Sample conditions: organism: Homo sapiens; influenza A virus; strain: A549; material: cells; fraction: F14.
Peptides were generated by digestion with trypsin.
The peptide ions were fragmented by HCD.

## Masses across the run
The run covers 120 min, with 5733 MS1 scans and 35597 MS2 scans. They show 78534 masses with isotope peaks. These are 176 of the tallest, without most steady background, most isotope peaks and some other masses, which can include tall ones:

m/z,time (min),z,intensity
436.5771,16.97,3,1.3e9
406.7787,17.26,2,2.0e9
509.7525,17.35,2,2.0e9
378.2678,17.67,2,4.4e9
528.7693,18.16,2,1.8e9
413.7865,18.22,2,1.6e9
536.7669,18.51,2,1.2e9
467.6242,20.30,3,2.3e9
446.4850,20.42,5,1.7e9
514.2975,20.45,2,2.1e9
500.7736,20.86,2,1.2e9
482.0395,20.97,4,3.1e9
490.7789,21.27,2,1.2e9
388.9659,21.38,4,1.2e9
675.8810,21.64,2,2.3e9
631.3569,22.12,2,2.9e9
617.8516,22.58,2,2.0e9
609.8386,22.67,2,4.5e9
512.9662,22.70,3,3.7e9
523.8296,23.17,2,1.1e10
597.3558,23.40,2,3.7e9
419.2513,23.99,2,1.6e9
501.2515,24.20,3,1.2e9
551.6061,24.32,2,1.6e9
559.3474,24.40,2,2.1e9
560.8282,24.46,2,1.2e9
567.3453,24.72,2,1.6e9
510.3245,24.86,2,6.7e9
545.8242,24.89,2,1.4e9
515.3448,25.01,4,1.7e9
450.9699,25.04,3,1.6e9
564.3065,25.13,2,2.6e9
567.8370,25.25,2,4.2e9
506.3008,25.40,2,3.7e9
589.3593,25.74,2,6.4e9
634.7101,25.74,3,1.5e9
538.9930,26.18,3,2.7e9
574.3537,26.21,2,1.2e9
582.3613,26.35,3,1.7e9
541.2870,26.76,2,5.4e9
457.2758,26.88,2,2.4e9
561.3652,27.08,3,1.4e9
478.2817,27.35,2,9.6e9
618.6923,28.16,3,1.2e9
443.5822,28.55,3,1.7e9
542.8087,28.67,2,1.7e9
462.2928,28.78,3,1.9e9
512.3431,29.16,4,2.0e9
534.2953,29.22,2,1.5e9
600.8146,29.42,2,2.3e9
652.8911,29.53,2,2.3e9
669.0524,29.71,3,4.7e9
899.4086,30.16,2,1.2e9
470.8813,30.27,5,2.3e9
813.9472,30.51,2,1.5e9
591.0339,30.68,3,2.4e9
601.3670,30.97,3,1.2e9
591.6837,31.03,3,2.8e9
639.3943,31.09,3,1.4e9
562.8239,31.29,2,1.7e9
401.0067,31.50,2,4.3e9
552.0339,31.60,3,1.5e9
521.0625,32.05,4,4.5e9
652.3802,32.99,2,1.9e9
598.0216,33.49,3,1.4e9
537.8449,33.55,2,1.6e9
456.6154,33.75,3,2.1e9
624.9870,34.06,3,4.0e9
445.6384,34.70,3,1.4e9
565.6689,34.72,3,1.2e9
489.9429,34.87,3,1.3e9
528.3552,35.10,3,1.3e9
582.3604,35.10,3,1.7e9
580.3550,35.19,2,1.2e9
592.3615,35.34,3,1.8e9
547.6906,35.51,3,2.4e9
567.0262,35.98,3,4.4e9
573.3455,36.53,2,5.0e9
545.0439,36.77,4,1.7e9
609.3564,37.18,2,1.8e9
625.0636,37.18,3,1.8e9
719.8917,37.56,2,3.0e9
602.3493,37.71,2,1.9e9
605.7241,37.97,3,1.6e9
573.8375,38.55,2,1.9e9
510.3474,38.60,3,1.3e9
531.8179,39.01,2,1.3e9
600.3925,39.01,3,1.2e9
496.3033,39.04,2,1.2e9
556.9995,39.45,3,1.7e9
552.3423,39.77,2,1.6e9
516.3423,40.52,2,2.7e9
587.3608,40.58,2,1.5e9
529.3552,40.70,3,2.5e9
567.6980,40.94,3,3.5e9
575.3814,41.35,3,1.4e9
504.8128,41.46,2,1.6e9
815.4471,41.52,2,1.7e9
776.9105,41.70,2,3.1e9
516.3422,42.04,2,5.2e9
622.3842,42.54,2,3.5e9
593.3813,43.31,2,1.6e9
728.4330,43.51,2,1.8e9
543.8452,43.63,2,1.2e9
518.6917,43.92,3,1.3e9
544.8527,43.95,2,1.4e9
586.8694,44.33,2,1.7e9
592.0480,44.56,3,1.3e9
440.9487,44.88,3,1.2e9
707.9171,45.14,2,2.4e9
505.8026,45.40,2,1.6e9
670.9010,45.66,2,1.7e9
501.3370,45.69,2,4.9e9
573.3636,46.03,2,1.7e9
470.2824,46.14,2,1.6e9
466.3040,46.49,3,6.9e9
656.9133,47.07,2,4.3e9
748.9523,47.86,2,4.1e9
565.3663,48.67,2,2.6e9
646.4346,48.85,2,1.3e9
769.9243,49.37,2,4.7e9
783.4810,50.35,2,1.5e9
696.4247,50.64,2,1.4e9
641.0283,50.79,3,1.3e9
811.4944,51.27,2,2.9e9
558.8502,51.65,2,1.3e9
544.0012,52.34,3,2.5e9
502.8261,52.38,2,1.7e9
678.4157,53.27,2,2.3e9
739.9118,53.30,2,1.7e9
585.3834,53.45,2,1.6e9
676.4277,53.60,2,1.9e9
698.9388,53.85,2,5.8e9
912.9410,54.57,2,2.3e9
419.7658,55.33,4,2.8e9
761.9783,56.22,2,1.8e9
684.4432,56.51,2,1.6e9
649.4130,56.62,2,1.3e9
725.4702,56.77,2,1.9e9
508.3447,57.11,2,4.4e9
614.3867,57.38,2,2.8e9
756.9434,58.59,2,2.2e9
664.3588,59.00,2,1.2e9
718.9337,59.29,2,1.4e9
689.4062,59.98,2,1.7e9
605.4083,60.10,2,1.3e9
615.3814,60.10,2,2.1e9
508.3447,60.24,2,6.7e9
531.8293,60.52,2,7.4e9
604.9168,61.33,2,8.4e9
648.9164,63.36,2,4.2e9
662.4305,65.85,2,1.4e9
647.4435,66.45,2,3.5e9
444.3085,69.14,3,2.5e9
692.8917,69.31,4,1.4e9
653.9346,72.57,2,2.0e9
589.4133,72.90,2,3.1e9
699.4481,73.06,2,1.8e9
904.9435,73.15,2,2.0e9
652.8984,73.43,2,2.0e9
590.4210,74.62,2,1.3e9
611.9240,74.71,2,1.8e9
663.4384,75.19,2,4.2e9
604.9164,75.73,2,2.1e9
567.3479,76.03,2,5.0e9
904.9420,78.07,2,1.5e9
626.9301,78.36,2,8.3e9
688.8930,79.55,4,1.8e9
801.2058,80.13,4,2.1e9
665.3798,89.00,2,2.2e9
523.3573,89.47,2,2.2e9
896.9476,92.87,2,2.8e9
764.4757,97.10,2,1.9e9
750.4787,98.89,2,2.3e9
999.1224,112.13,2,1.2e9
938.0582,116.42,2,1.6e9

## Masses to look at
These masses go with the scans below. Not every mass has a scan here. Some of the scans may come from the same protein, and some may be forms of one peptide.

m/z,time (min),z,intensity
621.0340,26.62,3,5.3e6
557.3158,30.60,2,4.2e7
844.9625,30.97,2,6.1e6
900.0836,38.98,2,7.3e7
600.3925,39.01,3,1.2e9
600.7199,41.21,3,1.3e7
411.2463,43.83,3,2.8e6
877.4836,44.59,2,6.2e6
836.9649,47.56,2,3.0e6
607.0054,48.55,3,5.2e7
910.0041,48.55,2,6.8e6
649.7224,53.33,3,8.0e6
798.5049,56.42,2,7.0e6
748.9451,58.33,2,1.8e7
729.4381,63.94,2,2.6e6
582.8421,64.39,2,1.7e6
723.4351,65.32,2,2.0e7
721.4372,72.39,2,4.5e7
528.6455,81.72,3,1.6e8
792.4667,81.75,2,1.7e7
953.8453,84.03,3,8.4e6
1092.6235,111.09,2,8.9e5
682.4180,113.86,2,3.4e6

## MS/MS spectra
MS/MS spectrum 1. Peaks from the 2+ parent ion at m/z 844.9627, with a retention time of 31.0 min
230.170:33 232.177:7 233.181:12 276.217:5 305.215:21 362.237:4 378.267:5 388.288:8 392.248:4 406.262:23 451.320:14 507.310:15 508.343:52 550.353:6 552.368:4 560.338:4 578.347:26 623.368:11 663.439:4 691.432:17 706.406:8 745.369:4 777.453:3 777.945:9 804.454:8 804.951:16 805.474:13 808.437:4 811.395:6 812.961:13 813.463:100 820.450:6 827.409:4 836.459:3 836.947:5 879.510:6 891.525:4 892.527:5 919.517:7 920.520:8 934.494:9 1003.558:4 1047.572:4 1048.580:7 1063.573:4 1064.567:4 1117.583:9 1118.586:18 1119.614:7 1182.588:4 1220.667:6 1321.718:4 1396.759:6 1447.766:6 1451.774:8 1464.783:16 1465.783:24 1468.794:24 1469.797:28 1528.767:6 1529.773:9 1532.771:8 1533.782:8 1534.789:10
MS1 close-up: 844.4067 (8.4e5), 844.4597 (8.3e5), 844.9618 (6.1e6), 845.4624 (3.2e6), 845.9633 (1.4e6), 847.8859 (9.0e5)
Matched peaks:
451.32  y1+
508.34  y2+
623.37  y3+
406.26  b1+
507.31  b2+
578.35  b3+
691.43  b4+
805.47  b5+
919.52  b6+
706.41  y4-CH4SO+
820.45  y5-CH4SO+
934.49  y6-CH4SO+
1047.57  y7-CH4SO+
560.34  b3-H2O+
1117.58  b8-CH4SO+
378.27  a1+
550.35  a3+
663.44  a4+
891.53  a6+
812.96  prec-CH4SO++
305.22  intact tag
920.52  b6+ M+1
Proposed peptide: (+304.21)-TTALNNM(+15.99)DGK(+304.21) - confident
Source protein: Lysine-specific demethylase RSBN1L (RSBN1L, Q6PCB5)

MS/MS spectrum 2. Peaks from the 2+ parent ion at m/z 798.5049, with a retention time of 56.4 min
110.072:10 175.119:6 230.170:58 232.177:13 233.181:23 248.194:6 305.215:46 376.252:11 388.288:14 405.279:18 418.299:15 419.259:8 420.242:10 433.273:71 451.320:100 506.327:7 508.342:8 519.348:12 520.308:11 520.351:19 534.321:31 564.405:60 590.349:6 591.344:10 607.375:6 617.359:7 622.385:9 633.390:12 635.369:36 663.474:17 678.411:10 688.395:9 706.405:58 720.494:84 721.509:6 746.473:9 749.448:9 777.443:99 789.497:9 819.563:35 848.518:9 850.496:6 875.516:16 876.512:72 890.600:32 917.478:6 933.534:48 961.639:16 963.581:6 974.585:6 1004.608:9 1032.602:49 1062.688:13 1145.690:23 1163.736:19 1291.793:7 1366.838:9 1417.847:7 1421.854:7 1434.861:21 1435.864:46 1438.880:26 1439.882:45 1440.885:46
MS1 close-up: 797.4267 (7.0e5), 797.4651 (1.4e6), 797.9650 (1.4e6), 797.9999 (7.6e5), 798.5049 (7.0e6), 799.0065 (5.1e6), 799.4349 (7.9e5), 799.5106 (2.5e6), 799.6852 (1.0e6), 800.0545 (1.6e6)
Matched peaks:
451.32  y1+
564.41  y2+
663.47  y3+
720.49  y4+
819.56  y5+
890.60  y6+
961.64  y7+
1062.69  y8+
1163.74  y9+
433.27  b1+
534.32  b2+
635.37  b3+
706.41  b4+
777.44  b5+
876.51  b6+
933.53  b7+
1032.60  b8+
1145.69  b9+
617.36  b3-H2O+
688.40  b4-H2O+
405.28  a1+
506.33  a2+
607.38  a3+
678.41  a4+
749.45  a5+
848.52  a6+
1004.61  a8+
789.50  prec-H2O++
305.22  intact tag
Proposed peptide: (+304.21)-QTTAAVGVLK(+304.21) - confident
Source protein: Lysine-specific demethylase RSBN1L (RSBN1L, Q6PCB5)

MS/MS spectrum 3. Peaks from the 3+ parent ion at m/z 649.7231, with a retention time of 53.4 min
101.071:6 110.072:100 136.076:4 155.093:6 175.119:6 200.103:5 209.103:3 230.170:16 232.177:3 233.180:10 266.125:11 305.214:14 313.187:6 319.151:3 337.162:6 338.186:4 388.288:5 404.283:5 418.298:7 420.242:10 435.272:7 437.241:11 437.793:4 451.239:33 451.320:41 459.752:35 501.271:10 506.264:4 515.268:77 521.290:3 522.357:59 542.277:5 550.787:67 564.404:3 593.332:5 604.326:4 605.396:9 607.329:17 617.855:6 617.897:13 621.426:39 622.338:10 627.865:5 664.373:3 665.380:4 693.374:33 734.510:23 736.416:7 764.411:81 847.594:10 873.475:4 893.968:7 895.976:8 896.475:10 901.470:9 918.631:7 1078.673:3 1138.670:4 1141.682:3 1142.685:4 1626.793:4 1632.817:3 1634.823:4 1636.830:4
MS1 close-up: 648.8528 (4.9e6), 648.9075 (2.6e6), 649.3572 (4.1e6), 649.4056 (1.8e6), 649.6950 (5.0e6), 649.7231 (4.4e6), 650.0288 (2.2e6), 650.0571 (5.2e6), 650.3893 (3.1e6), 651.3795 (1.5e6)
Matched peaks:
451.32  y1+
522.36  y2+
621.43  y3+
734.51  y4+
847.59  y5+
918.63  y6+
420.24  b1+
521.29  b2+
622.34  b3+
693.37  b4+
764.41  b5+
901.47  b6+
451.24  b6++
515.27  b7++
550.79  b8++
607.33  b9++
604.33  b3-H2O+
506.26  b7-H2O++
542.28  b8-NH3++
665.38  a4+
736.42  a5+
873.48  a6+
200.10  int(QA)
209.10  int(AH)
266.13  int(HQ)
313.19  int(QAL)
337.16  int(AHQ)
101.07  imm(Q)
110.07  imm(H)
305.21  intact tag
Proposed peptide: (+304.21)-DTTAAHQALLVAK(+304.21) - confident
Source protein: Solute carrier family 12 member 7 (SLC12A7, Q9Y666)

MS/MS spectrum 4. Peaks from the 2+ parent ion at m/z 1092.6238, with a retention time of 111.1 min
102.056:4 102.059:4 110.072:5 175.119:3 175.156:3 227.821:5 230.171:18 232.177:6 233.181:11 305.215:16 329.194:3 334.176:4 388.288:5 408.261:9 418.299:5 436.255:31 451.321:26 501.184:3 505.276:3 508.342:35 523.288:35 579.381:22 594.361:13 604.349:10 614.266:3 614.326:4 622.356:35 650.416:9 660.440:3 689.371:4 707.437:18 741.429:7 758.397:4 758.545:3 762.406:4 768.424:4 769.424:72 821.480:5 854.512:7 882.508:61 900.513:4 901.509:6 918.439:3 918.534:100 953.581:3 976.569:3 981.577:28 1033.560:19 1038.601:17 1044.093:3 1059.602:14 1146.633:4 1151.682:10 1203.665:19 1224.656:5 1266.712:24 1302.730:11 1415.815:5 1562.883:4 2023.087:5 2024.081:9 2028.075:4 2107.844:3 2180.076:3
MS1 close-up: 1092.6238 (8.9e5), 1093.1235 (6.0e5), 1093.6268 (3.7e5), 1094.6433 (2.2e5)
Matched peaks:
451.32  y1+
508.34  y2+
579.38  y3+
650.42  y4+
707.44  y5+
821.48  y6+
918.53  y7+
1033.56  y8+
1203.67  y10+
1302.73  y11+
1415.82  y12+
1562.88  y13+
436.26  b1+
523.29  b2+
622.36  b3+
769.42  b4+
882.51  b5+
981.58  b6+
1038.60  b7+
1151.68  b8+
1266.71  b9+
901.51  y7-NH3+
505.28  b2-H2O+
604.35  b3-H2O+
408.26  a1+
594.36  a3+
741.43  a4+
854.51  a5+
953.58  a6+
334.18  int(SVF)
305.22  intact tag
Proposed peptide: (+304.21)-MSVFIVGIDPNGAAGK(+304.21) - confident
Source protein: Multiple PDZ domain protein (MPDZ, O75970)

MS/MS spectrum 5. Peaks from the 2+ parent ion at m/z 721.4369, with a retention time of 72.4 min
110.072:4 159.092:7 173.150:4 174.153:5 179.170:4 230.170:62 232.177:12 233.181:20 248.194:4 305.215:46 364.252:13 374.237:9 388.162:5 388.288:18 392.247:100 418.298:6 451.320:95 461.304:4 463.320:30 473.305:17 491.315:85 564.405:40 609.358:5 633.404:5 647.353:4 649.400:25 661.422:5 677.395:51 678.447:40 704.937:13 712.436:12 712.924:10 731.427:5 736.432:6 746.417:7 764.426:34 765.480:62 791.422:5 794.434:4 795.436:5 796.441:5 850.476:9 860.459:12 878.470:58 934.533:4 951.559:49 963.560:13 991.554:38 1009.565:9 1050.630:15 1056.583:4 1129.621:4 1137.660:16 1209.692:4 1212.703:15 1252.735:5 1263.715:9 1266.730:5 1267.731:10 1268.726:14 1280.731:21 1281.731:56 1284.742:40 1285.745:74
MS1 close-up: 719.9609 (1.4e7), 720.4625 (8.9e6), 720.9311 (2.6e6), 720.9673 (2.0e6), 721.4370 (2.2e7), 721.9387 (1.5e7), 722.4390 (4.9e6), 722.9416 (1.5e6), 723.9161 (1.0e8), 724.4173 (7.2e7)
Matched peaks:
451.32  y1+
564.41  y2+
678.45  y3+
765.48  y4+
951.56  y5+
1050.63  y6+
392.25  b1+
491.32  b2+
677.40  b3+
764.43  b4+
878.47  b5+
991.55  b6+
661.42  y3-NH3+
374.24  y4-H2O++
934.53  y5-NH3+
473.31  b2-H2O+
746.42  b4-H2O+
860.46  b5-H2O+
364.25  a1+
463.32  a2+
649.40  a3+
736.43  a4+
850.48  a5+
963.56  a6+
712.44  prec-H2O++
712.92  prec-NH3++
388.16  int(WSN)
159.09  imm(W)
305.22  intact tag
Proposed peptide: (+304.21)-SVWSNLK(+304.21) - confident
Source protein: Small ribosomal subunit protein uS5m (MRPS5, P82675)

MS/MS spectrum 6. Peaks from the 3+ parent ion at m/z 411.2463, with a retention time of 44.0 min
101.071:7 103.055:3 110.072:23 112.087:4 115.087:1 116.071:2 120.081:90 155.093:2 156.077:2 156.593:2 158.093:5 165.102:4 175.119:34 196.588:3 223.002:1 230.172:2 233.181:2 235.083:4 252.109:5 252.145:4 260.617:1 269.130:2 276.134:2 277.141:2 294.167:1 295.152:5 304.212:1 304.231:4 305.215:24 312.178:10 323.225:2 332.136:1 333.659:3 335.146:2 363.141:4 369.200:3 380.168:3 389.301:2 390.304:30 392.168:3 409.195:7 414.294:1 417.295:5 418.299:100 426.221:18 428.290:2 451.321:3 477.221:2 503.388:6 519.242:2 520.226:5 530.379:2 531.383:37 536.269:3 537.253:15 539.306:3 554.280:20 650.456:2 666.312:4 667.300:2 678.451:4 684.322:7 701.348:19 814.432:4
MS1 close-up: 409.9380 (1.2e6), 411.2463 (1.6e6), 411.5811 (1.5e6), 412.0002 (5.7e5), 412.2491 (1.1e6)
Matched peaks:
175.12  y1+
312.18  y2+
156.59  y2++
426.22  y3+
554.28  y4+
701.35  y5+
814.43  y6+
418.30  b1+
531.38  b2+
678.45  b3+
158.09  y1-NH3+
294.17  y2-H2O+
295.15  y2-NH3+
409.20  y3-NH3+
536.27  y4-H2O+
537.25  y4-NH3+
269.13  y4-NH3++
684.32  y5-NH3+
390.30  a1+
503.39  a2+
650.46  a3+
252.11  int(NH)
276.13  int(FQ)
380.17  int(QNH)
101.07  imm(Q)
110.07  imm(H)
112.09  imm(R-NH3)
120.08  imm(F)
305.22  intact tag
Proposed peptide: (+304.21)-LIFQNHR - confident
Source protein: Nuclear body protein SP140-like protein (SP140L, Q9H930) (or a close relative)

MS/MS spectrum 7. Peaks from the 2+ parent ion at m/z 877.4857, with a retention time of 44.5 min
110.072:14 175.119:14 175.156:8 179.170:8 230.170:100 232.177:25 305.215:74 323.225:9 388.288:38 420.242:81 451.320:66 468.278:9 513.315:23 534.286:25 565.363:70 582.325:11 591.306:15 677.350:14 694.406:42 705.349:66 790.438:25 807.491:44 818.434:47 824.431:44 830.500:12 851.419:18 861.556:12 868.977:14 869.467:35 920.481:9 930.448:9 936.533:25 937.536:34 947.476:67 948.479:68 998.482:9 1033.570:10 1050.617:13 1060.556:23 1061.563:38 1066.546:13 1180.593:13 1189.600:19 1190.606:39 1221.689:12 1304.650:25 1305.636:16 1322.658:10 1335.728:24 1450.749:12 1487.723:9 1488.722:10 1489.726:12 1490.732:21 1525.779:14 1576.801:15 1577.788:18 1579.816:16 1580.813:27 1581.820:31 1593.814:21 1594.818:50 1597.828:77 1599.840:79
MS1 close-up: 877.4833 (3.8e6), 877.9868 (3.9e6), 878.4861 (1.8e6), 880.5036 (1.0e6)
Matched peaks:
451.32  y1+
565.36  y2+
694.41  y3+
807.49  y4+
936.53  y5+
420.24  b1+
534.29  b2+
591.31  b3+
705.35  b4+
818.43  b5+
947.48  b6+
1060.56  b7+
1189.60  b8+
930.45  b6-NH3+
677.35  a4+
790.44  a5+
868.98  prec-NH3++
305.22  intact tag
948.48  b6+ M+1
Proposed peptide: (+304.21)-DNGNIELENK(+304.21) - confident
Source protein: Ubiquitin carboxyl-terminal hydrolase 16 (USP16, Q9Y5T5)

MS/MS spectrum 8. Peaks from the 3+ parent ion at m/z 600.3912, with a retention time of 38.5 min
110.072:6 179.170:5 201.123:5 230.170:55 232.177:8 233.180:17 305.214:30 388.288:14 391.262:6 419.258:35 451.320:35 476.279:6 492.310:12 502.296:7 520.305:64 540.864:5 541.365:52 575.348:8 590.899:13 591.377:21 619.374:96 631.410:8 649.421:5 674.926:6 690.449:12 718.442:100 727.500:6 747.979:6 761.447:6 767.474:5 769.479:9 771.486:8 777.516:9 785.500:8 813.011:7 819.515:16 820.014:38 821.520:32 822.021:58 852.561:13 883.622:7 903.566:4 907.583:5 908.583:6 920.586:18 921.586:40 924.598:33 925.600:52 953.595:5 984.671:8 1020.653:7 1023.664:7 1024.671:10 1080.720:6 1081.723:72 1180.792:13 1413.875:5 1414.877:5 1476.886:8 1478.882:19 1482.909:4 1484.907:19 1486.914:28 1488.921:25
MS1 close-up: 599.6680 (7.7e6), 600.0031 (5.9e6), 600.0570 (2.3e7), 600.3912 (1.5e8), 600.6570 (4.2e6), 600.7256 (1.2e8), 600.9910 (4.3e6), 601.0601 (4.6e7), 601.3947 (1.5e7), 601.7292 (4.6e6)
Matched peaks:
451.32  y1+
883.62  y2+
984.67  y3+
1081.72  y4+
541.37  y4++
1180.79  y5+
590.90  y5++
419.26  b1+
520.31  b2+
619.37  b3+
718.44  b4+
674.93  b7++
502.30  b2-H2O+
391.26  a1+
492.31  a2+
591.38  a3+
690.45  a4+
201.12  int(TV)
631.41  int(PTK(+304.21))
305.21  intact tag
Proposed peptide: (+304.21)-NTVVPTK(+304.21)K(+304.21) - confident
Source protein: Endoplasmic reticulum chaperone BiP (HSPA5, P11021)

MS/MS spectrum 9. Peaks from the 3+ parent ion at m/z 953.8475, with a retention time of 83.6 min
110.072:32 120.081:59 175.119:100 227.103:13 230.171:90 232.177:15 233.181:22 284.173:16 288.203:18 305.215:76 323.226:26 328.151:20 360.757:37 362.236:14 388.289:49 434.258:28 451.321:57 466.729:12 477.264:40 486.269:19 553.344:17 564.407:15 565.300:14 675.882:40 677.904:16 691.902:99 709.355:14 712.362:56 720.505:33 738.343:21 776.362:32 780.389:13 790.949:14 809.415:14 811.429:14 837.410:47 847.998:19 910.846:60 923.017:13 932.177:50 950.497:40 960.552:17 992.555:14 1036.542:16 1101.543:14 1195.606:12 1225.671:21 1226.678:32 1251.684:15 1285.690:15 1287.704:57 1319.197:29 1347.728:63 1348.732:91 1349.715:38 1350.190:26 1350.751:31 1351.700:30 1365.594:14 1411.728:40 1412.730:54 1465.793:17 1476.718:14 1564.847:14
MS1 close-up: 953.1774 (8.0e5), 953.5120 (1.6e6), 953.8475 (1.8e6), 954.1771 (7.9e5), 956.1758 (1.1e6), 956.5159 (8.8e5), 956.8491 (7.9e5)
Matched peaks:
451.32  y1+
720.51  y3+
360.76  y3++
1350.75  y9+
675.88  y9++
1465.79  y10+
1564.85  y11+
434.26  b1+
565.30  b2+
709.36  b4+
780.39  b5+
1195.61  b10+
305.22  intact tag
Proposed peptide: (+304.21)-EMGSATSVAGVVN(+0.98)GESLEDIRK(+304.21) at M+1 - likely
Source protein: Protein HIRA (HIRA, P54198), if the peptide is right

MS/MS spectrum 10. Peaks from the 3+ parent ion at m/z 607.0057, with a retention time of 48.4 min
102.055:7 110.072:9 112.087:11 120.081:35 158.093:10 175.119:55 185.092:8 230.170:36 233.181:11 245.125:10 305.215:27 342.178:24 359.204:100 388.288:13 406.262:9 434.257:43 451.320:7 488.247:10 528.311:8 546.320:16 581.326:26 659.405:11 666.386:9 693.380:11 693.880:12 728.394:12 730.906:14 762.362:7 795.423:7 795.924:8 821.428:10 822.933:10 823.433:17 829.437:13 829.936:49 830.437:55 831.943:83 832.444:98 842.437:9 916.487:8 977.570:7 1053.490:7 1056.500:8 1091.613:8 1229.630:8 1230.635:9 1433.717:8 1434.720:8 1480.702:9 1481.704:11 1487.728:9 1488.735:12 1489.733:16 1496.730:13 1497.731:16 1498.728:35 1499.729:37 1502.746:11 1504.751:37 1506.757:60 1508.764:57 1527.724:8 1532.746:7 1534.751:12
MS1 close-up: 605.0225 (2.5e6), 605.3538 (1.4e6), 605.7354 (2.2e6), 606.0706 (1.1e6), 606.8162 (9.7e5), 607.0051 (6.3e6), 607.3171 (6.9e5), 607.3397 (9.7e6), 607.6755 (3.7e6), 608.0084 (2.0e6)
Matched peaks:
175.12  y1+
359.20  y3+
488.25  y4+
977.57  y6+
1091.61  y7+
693.38  y9++
434.26  b1+
581.33  b2+
728.39  b3+
842.44  b4+
666.39  b6++
730.91  b7++
158.09  y1-NH3+
245.13  y2-NH3+
342.18  y3-NH3+
406.26  a1+
659.41  int(K(+304.21)EP)
102.06  imm(E)
112.09  imm(R-NH3)
120.08  imm(F)
305.22  intact tag
693.88  y9++ M+1
Proposed peptide: (+304.21)-EFFNGK(+304.21)EPSR - confident
Source protein: Endoplasmic reticulum chaperone BiP (HSPA5, P11021)

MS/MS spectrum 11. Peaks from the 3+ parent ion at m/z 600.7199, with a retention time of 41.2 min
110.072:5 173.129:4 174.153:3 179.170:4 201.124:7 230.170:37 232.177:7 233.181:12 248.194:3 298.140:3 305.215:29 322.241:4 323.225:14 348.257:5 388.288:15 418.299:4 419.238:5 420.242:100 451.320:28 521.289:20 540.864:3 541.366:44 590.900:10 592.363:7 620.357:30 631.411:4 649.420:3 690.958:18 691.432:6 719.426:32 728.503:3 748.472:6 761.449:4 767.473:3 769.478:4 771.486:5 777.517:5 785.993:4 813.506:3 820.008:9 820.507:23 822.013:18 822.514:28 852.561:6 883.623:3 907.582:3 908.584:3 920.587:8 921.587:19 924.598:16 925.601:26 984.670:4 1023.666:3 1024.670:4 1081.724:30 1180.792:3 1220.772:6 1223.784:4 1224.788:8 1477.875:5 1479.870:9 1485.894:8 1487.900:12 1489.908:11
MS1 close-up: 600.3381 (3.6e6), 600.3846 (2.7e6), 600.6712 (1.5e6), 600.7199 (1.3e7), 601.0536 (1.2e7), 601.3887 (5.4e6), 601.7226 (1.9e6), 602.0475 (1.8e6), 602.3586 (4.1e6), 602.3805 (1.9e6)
Compared with scan 8, this peptide measures about 0.99 Da heavier. Recurring here: that scan's y1+, y2+, y3+, y4+, y4++, y5+ and y5++. Moved by the same mass: scan 8's b1+ to 420.24, b2+ to 521.29, b3+ to 620.36, b4+ to 719.43.
Matched peaks:
451.32  y1+
883.62  y2+
984.67  y3+
1081.72  y4+
541.37  y4++
1180.79  y5+
590.90  y5++
690.96  y7++
420.24  b1+
521.29  b2+
620.36  b3+
719.43  b4+
592.36  a3+
691.43  a4+
173.13  int(TV-CO)
201.12  int(TV)
631.41  int(PTK(+304.21))
305.22  intact tag
Proposed peptide: (+304.21)-N(+0.98)TVVPTK(+304.21)K(+304.21) - confident
Source protein: Endoplasmic reticulum chaperone BiP (HSPA5, P11021)

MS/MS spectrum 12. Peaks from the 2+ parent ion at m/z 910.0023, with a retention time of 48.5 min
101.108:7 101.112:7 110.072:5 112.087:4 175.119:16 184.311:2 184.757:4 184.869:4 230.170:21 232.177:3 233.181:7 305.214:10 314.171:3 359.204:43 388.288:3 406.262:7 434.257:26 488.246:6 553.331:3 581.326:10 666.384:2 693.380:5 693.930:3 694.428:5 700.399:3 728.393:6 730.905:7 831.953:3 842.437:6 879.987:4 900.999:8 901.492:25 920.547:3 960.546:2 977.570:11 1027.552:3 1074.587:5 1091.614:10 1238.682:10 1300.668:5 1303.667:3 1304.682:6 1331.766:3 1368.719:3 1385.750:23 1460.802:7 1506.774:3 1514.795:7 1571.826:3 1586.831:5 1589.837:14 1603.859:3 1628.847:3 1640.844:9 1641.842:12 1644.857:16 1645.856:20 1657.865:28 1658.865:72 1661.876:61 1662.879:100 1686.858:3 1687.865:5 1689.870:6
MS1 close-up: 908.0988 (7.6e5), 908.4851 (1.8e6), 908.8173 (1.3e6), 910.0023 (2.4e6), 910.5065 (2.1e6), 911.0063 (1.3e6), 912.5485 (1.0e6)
Same neutral mass as scan 10, at another charge and at about the same time. Recurring here: scan 10's b6++, b7++, y1+, y3+, y4+, y6+, y7+ and y9++.
Matched peaks:
175.12  y1+
359.20  y3+
488.25  y4+
920.55  y5+
977.57  y6+
1091.61  y7+
1238.68  y8+
1385.75  y9+
693.38  y9++
434.26  b1+
581.33  b2+
728.39  b3+
842.44  b4+
1331.77  b6+
666.38  b6++
1460.80  b7+
730.91  b7++
960.55  y6-NH3+
1074.59  y7-NH3+
1368.72  y9-NH3+
406.26  a1+
553.33  a2+
700.40  a3+
901.00  prec-H2O++
901.49  prec-NH3++
112.09  imm(R-NH3)
305.21  intact tag
Proposed peptide: (+304.21)-EFFNGK(+304.21)EPSR - confident
Source protein: Endoplasmic reticulum chaperone BiP (HSPA5, P11021)

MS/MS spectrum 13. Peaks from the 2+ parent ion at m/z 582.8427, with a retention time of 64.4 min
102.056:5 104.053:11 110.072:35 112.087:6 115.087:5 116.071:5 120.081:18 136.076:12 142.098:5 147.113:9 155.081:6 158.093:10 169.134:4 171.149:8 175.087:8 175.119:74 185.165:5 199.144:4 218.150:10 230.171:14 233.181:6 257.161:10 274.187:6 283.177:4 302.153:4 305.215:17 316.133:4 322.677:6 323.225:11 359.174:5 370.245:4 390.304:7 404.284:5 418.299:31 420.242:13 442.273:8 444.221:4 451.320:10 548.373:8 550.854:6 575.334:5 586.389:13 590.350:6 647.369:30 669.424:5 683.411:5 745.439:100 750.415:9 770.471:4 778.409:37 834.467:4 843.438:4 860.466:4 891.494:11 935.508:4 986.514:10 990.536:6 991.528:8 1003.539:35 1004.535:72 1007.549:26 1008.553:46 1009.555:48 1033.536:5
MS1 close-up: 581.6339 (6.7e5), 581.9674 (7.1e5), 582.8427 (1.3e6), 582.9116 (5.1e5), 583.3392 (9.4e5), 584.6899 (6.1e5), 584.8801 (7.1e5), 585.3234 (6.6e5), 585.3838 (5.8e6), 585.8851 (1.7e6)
Matched peaks:
175.12  y1+
274.19  y2+
575.33  y5+
745.44  y7+
420.24  b1+
590.35  b3+
647.37  b4+
778.41  b5+
891.49  b6+
158.09  y1-NH3+
257.16  y2-NH3+
370.25  y3-NH3+
750.42  a5+
302.15  int(LGM)
359.17  int(GLGM)
104.05  imm(M)
112.09  imm(R-NH3)
305.22  intact tag
Proposed peptide: (+304.21)-DGLGMIVR - confident
Source protein: Multiple PDZ domain protein (MPDZ, O75970)

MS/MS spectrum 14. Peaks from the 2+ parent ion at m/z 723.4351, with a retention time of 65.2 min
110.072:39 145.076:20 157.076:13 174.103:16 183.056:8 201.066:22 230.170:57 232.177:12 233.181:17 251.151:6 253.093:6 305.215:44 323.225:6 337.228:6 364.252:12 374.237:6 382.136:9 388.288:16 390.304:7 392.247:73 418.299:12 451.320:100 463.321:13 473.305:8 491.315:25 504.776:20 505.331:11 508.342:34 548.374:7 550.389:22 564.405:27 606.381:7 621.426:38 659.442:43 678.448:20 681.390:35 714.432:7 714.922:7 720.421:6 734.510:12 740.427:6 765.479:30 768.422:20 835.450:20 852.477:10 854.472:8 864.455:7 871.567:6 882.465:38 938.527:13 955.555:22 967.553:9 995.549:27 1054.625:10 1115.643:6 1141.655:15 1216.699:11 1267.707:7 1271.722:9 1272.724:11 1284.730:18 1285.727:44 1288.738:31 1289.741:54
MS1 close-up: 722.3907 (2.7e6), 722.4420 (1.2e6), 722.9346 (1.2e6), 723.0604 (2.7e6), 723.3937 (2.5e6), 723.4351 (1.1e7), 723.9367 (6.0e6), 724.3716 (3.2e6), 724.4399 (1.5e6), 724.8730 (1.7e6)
Against scan 5, the neutral mass is about 4.00 Da heavier. Shared peaks include that scan's b1+, b2+, y1+, y2+, y3+ and y4+. Shifted by that mass: scan 5's b3+ to 681.39, b4+ to 768.42, b5+ to 882.47, b6+ to 995.55, y5+ to 955.56.
Matched peaks:
451.32  y1+
564.41  y2+
678.45  y3+
765.48  y4+
955.56  y5+
1054.63  y6+
392.25  b1+
491.32  b2+
681.39  b3+
768.42  b4+
882.47  b5+
995.55  b6+
374.24  y4-H2O++
938.53  y5-NH3+
473.31  b2-H2O+
864.46  b5-H2O+
364.25  a1+
463.32  a2+
740.43  a4+
854.47  a5+
967.55  a6+
714.43  prec-H2O++
714.92  prec-NH3++
305.22  intact tag
Proposed peptide: (+304.21)-SVW(+3.99)SNLK(+304.21) - probable
Source protein: Small ribosomal subunit protein uS5m (MRPS5, P82675)

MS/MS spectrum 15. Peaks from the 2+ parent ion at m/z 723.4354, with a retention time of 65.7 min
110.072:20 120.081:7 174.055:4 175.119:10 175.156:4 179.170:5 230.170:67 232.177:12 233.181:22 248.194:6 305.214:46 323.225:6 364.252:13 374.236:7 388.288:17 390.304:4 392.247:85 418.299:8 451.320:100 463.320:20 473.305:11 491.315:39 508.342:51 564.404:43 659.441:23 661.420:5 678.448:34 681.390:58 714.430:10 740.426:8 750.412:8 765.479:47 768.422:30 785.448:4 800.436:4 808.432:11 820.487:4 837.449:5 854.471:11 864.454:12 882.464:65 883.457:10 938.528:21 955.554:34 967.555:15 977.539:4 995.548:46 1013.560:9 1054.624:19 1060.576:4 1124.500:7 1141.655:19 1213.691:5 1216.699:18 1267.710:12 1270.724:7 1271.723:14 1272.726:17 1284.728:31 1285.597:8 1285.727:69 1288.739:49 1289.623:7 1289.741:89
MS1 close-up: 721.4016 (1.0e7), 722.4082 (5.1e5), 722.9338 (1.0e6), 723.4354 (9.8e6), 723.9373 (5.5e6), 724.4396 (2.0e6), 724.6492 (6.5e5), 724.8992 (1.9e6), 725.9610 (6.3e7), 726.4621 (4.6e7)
Same precursor as scan 14. Recurring here: that scan's b5+, b6+, y1+, y2+, y3+, y4+, y5+ and y6+.
Matched peaks:
451.32  y1+
564.40  y2+
678.45  y3+
765.48  y4+
955.55  y5+
1054.62  y6+
392.25  b1+
491.32  b2+
681.39  b3+
768.42  b4+
882.46  b5+
995.55  b6+
661.42  y3-NH3+
374.24  y4-H2O++
938.53  y5-NH3+
473.31  b2-H2O+
750.41  b4-H2O+
864.45  b5-H2O+
977.54  b6-H2O+
364.25  a1+
463.32  a2+
740.43  a4+
854.47  a5+
967.56  a6+
714.43  prec-H2O++
305.21  intact tag
Proposed peptide: (+304.21)-SVW(+3.99)SNLK(+304.21) - probable
Source protein: Small ribosomal subunit protein uS5m (MRPS5, P82675)

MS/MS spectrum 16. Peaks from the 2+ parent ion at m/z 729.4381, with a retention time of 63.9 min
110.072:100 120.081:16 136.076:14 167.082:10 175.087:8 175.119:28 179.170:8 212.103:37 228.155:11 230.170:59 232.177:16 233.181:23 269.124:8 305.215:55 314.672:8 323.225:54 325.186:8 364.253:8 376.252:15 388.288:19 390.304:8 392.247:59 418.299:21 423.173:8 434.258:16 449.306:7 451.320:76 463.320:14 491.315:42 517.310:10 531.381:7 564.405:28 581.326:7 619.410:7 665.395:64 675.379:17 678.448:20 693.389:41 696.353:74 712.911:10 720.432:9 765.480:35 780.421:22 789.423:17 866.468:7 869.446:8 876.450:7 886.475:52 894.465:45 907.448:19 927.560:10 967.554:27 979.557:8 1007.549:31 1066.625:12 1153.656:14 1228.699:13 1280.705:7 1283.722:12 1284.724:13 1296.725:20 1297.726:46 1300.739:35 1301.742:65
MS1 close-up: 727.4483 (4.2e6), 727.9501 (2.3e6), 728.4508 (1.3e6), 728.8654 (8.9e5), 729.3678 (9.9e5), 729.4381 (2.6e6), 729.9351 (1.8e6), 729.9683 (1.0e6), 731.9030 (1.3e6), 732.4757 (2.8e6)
Compared with scan 5, the neutral mass is about 16.00 Da heavier. Shared peaks include scan 5's b1+, b2+, y1+, y2+, y3+ and y4+. Moved by the same mass: that scan's b3+ to 693.39, b4+ to 780.42, b5+ to 894.47, b6+ to 1007.55, y5+ to 967.55.
Matched peaks:
451.32  y1+
564.41  y2+
678.45  y3+
765.48  y4+
967.55  y5+
1066.63  y6+
392.25  b1+
491.32  b2+
693.39  b3+
780.42  b4+
894.47  b5+
1007.55  b6+
675.38  b3-H2O+
876.45  b5-H2O+
364.25  a1+
463.32  a2+
665.40  a3+
866.47  a5+
979.56  a6+
720.43  prec-H2O++
305.22  intact tag
Proposed peptide: (+304.21)-SVW(+15.99)SNLK(+304.21) - probable
Source protein: Small ribosomal subunit protein uS5m (MRPS5, P82675)

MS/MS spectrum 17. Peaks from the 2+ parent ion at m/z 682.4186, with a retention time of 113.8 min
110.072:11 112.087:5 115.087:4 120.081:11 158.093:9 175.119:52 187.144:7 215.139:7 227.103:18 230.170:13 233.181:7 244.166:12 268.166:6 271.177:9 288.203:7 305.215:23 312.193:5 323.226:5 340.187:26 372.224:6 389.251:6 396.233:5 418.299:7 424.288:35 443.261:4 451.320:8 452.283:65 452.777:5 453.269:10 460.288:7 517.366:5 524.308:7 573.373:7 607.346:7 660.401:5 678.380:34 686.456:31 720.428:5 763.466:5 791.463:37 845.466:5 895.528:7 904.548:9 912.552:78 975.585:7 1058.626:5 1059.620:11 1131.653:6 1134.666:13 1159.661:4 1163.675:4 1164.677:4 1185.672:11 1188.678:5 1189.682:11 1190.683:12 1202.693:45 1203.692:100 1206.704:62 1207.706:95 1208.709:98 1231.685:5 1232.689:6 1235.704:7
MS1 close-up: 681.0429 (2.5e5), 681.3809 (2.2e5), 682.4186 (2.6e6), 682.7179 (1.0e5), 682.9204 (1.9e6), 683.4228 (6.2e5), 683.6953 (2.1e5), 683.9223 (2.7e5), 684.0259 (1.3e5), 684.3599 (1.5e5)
Matched peaks:
175.12  y1+
288.20  y2+
389.25  y3+
460.29  y4+
573.37  y5+
686.46  y6+
912.55  y8+
452.28  b1+
678.38  b3+
791.46  b4+
904.55  b5+
975.59  b6+
158.09  y1-NH3+
271.18  y2-NH3+
372.22  y3-NH3+
443.26  y4-NH3+
895.53  y8-NH3+
1058.63  b7-H2O+
424.29  a1+
763.47  a4+
340.19  int(PEI)
453.27  int(PEIL)
524.31  int(PEILA)
112.09  imm(R-NH3)
120.08  imm(F)
305.22  intact tag
Proposed peptide: (+304.21)-FPEILATLR - confident
Source protein: Protein HIRA (HIRA, P54198)

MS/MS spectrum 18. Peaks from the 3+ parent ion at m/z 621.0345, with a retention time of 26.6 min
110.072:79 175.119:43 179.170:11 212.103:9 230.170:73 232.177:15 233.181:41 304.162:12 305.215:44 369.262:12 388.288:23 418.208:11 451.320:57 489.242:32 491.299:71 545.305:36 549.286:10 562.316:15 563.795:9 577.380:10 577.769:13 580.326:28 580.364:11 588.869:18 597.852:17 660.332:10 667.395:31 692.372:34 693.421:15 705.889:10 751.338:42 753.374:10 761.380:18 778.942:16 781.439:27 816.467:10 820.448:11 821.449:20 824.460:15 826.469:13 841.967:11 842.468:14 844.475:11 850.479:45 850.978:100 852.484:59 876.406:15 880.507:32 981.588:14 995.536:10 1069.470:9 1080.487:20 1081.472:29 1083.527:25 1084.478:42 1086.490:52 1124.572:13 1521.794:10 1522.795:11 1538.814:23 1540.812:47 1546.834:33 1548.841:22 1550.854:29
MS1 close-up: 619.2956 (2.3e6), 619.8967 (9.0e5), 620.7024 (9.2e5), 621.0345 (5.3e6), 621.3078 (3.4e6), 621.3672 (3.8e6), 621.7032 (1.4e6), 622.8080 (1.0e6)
Matched peaks:
451.32  y1+
580.36  y2+
667.40  y3+
781.44  y4+
880.51  y5+
995.54  y6+
1124.57  y7+
369.26  b1++
981.59  b3+
491.30  b3++
597.85  b5++
705.89  b7++
305.22  intact tag
Proposed peptide: (+304.21)-K(+304.21)EDVNSEK(+304.21) - confident
Source protein: Doublecortin domain-containing protein 2 (DCDC2, Q9UHG0)

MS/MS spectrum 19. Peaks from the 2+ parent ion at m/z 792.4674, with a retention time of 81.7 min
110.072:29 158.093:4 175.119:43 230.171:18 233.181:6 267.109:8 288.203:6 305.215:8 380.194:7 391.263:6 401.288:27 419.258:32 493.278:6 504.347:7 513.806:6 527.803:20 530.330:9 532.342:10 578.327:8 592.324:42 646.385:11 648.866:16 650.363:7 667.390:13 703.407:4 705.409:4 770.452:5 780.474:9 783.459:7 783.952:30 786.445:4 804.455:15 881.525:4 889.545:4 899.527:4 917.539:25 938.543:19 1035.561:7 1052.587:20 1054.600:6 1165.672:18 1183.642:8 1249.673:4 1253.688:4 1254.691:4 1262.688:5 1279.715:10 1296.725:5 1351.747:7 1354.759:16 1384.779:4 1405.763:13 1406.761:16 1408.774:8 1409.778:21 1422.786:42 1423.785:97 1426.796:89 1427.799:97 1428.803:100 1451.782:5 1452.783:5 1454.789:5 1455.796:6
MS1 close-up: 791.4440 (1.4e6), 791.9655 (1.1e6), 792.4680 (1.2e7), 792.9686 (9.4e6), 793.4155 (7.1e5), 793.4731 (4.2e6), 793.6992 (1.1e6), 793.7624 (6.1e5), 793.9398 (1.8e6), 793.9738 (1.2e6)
Matched peaks:
175.12  y1+
288.20  y2+
401.29  y3+
530.33  y4+
667.39  y5+
780.47  y6+
881.53  y7+
938.54  y8+
1052.59  y9+
1165.67  y10+
419.26  b1+
532.34  b2+
646.39  b3+
703.41  b4+
804.46  b5+
917.54  b6+
1054.60  b7+
527.80  b7++
1183.64  b8+
592.32  b8++
1296.73  b9+
648.87  b9++
705.41  b10++
158.09  y1-NH3+
650.36  y5-NH3+
1035.56  y9-NH3+
786.45  b5-H2O+
899.53  b6-H2O+
391.26  a1+
504.35  a2+
889.55  a6+
783.46  prec-H2O++
783.95  prec-NH3++
267.11  int(HE)
380.19  int(LHE)
493.28  int(LHEL)
110.07  imm(H)
305.22  intact tag
Proposed peptide: (+304.21)-NLNGTLHELLR - confident
Source protein: Delta-1-pyrroline-5-carboxylate synthase (ALDH18A1, P54886)

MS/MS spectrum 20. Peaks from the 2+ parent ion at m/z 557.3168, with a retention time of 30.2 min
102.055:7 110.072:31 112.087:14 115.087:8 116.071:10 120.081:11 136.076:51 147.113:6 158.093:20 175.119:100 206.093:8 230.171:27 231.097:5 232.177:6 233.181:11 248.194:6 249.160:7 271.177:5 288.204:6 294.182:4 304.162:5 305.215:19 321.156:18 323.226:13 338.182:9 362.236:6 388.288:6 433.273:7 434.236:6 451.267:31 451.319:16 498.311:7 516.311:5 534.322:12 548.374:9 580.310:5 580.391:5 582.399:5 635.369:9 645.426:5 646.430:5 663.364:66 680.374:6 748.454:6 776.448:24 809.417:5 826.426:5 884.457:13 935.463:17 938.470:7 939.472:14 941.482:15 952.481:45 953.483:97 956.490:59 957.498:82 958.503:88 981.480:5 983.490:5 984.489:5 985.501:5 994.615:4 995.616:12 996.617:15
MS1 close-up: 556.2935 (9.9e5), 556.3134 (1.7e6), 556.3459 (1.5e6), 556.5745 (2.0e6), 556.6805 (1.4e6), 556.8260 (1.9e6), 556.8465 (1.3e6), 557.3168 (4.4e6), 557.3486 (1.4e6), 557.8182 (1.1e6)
Matched peaks:
175.12  y1+
338.18  y2+
451.27  y3+
580.31  y4+
362.24  b1+
433.27  b2+
534.32  b3+
663.36  b4+
776.45  b5+
158.09  y1-NH3+
321.16  y2-NH3+
434.24  y3-NH3+
516.31  b3-H2O+
635.37  a4+
748.45  a5+
102.06  imm(E)
112.09  imm(R-NH3)
136.08  imm(Y)
305.22  intact tag
Proposed peptide: (+304.21)-GATELYR - confident
Source protein: Heparan sulfate 2-O-sulfotransferase 1 (HS2ST1, Q7LGA3)

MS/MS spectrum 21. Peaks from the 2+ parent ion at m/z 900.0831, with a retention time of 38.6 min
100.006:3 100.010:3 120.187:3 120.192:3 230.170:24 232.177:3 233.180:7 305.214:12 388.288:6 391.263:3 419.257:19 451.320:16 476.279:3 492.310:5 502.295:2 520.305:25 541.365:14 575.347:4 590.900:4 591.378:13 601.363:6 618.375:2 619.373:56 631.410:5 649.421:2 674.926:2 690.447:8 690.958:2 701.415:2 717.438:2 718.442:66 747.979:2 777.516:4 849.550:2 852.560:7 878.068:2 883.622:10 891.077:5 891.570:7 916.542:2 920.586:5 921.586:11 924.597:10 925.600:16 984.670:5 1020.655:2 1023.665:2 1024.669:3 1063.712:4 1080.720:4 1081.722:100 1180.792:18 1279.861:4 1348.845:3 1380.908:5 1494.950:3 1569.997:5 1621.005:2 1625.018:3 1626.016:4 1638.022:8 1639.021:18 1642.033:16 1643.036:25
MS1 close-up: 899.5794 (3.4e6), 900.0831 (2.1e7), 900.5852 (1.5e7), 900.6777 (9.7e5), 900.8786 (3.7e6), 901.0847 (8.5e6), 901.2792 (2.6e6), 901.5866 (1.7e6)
The same neutral mass as scan 8, at another charge and at about the same time. The peaks in common include scan 8's b7++, y1+, y2+, y3+, y4+, y4++, y5+ and y5++.
Matched peaks:
451.32  y1+
883.62  y2+
984.67  y3+
1081.72  y4+
541.37  y4++
1180.79  y5+
590.90  y5++
1279.86  y6+
1380.91  y7+
690.96  y7++
419.26  b1+
520.31  b2+
619.37  b3+
718.44  b4+
916.54  b6+
1348.85  b7+
674.93  b7++
1063.71  y4-H2O+
502.30  b2-H2O+
601.36  b3-H2O+
701.42  b4-NH3+
391.26  a1+
492.31  a2+
591.38  a3+
690.45  a4+
891.08  prec-H2O++
891.57  prec-NH3++
631.41  int(PTK(+304.21))
305.21  intact tag
Proposed peptide: (+304.21)-NTVVPTK(+304.21)K(+304.21) - confident
Source protein: Endoplasmic reticulum chaperone BiP (HSPA5, P11021)

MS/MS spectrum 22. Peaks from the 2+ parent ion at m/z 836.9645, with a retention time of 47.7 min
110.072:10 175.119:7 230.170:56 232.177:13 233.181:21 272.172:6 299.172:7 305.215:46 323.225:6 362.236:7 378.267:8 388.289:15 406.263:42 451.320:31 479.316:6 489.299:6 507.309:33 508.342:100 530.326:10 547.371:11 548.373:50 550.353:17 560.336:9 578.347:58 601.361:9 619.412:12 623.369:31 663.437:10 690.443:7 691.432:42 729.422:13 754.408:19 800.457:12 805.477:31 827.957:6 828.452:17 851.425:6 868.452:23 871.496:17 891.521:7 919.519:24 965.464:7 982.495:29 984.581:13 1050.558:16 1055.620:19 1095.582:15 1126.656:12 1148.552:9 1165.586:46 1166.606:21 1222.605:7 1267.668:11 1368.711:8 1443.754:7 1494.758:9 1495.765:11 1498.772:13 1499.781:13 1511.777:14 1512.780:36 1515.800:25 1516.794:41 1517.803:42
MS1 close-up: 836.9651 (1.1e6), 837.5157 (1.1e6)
Against scan 1, the neutral mass is about 16.00 Da lighter. The peaks in common include scan 1's b2+, b3+, b4+, b5+, b6+, y1+, y2+ and y3+.
Matched peaks:
451.32  y1+
508.34  y2+
623.37  y3+
754.41  y4+
868.45  y5+
982.50  y6+
1095.58  y7+
1166.61  y8+
1267.67  y9+
406.26  b1+
507.31  b2+
578.35  b3+
691.43  b4+
805.48  b5+
919.52  b6+
1050.56  b7+
1165.59  b8+
1222.61  b9+
851.43  y5-NH3+
965.46  y6-NH3+
489.30  b2-H2O+
560.34  b3-H2O+
1148.55  b8-NH3+
378.27  a1+
479.32  a2+
550.35  a3+
663.44  a4+
891.52  a6+
827.96  prec-H2O++
828.45  prec-NH3++
299.17  int(ALN)
305.22  intact tag
Proposed peptide: (+304.21)-TTALNNMDGK(+304.21) - confident
Source protein: Lysine-specific demethylase RSBN1L (RSBN1L, Q6PCB5)

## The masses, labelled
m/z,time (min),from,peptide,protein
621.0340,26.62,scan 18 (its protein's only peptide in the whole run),(+304.21)-K(+304.21)EDVNSEK(+304.21),DCDC2 (rests on one peptide)
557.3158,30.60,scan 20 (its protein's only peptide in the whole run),(+304.21)-GATELYR,HS2ST1 (rests on one peptide)
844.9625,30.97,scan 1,(+304.21)-TTALNNM(+15.99)DGK(+304.21),RSBN1L
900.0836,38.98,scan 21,(+304.21)-NTVVPTK(+304.21)K(+304.21),HSPA5
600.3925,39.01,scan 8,(+304.21)-NTVVPTK(+304.21)K(+304.21),HSPA5
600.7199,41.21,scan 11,(+304.21)-N(+0.98)TVVPTK(+304.21)K(+304.21),HSPA5
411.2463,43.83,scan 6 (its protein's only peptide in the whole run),(+304.21)-LIFQNHR,SP140L (or a close relative) (rests on one peptide)
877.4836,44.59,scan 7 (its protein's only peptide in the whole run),(+304.21)-DNGNIELENK(+304.21),USP16 (rests on one peptide)
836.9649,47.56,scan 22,(+304.21)-TTALNNMDGK(+304.21),RSBN1L
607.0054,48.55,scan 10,(+304.21)-EFFNGK(+304.21)EPSR,HSPA5
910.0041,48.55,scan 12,(+304.21)-EFFNGK(+304.21)EPSR,HSPA5
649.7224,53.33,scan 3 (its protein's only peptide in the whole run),(+304.21)-DTTAAHQALLVAK(+304.21),SLC12A7 (rests on one peptide)
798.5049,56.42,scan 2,(+304.21)-QTTAAVGVLK(+304.21),RSBN1L
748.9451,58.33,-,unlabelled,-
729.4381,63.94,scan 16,(+304.21)-SVW(+15.99)SNLK(+304.21),MRPS5
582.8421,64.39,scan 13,(+304.21)-DGLGMIVR,MPDZ
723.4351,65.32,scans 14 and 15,(+304.21)-SVW(+3.99)SNLK(+304.21),MRPS5
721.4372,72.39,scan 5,(+304.21)-SVWSNLK(+304.21),MRPS5
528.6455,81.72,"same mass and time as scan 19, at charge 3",(+304.21)-NLNGTLHELLR,ALDH18A1
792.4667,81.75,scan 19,(+304.21)-NLNGTLHELLR,ALDH18A1
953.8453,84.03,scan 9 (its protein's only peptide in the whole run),(+304.21)-EMGSATSVAGVVN(+0.98)GESLEDIRK(+304.21) at M+1 (uncertain),"HIRA, if the peptide is right (rests on one peptide)"
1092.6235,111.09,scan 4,(+304.21)-MSVFIVGIDPNGAAGK(+304.21),MPDZ
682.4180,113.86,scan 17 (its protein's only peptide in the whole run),(+304.21)-FPEILATLR,HIRA (rests on one peptide)

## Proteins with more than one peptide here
- Scans 1, 2 and 22: 2 peptides of Lysine-specific demethylase RSBN1L (RSBN1L, Q6PCB5). These scans cover residues 582-591 and 775-784 of its 846 residues.
- Scans 4 and 13: 2 peptides of Multiple PDZ domain protein (MPDZ, O75970). These scans cover residues 1027-1034 and 1373-1388 of its 2070 residues.
- Scans 8, 10, 11, 12 and 21: 2 peptides of Endoplasmic reticulum chaperone BiP (HSPA5, P11021). These scans cover residues 377-386 and 440-447 of its 654 residues.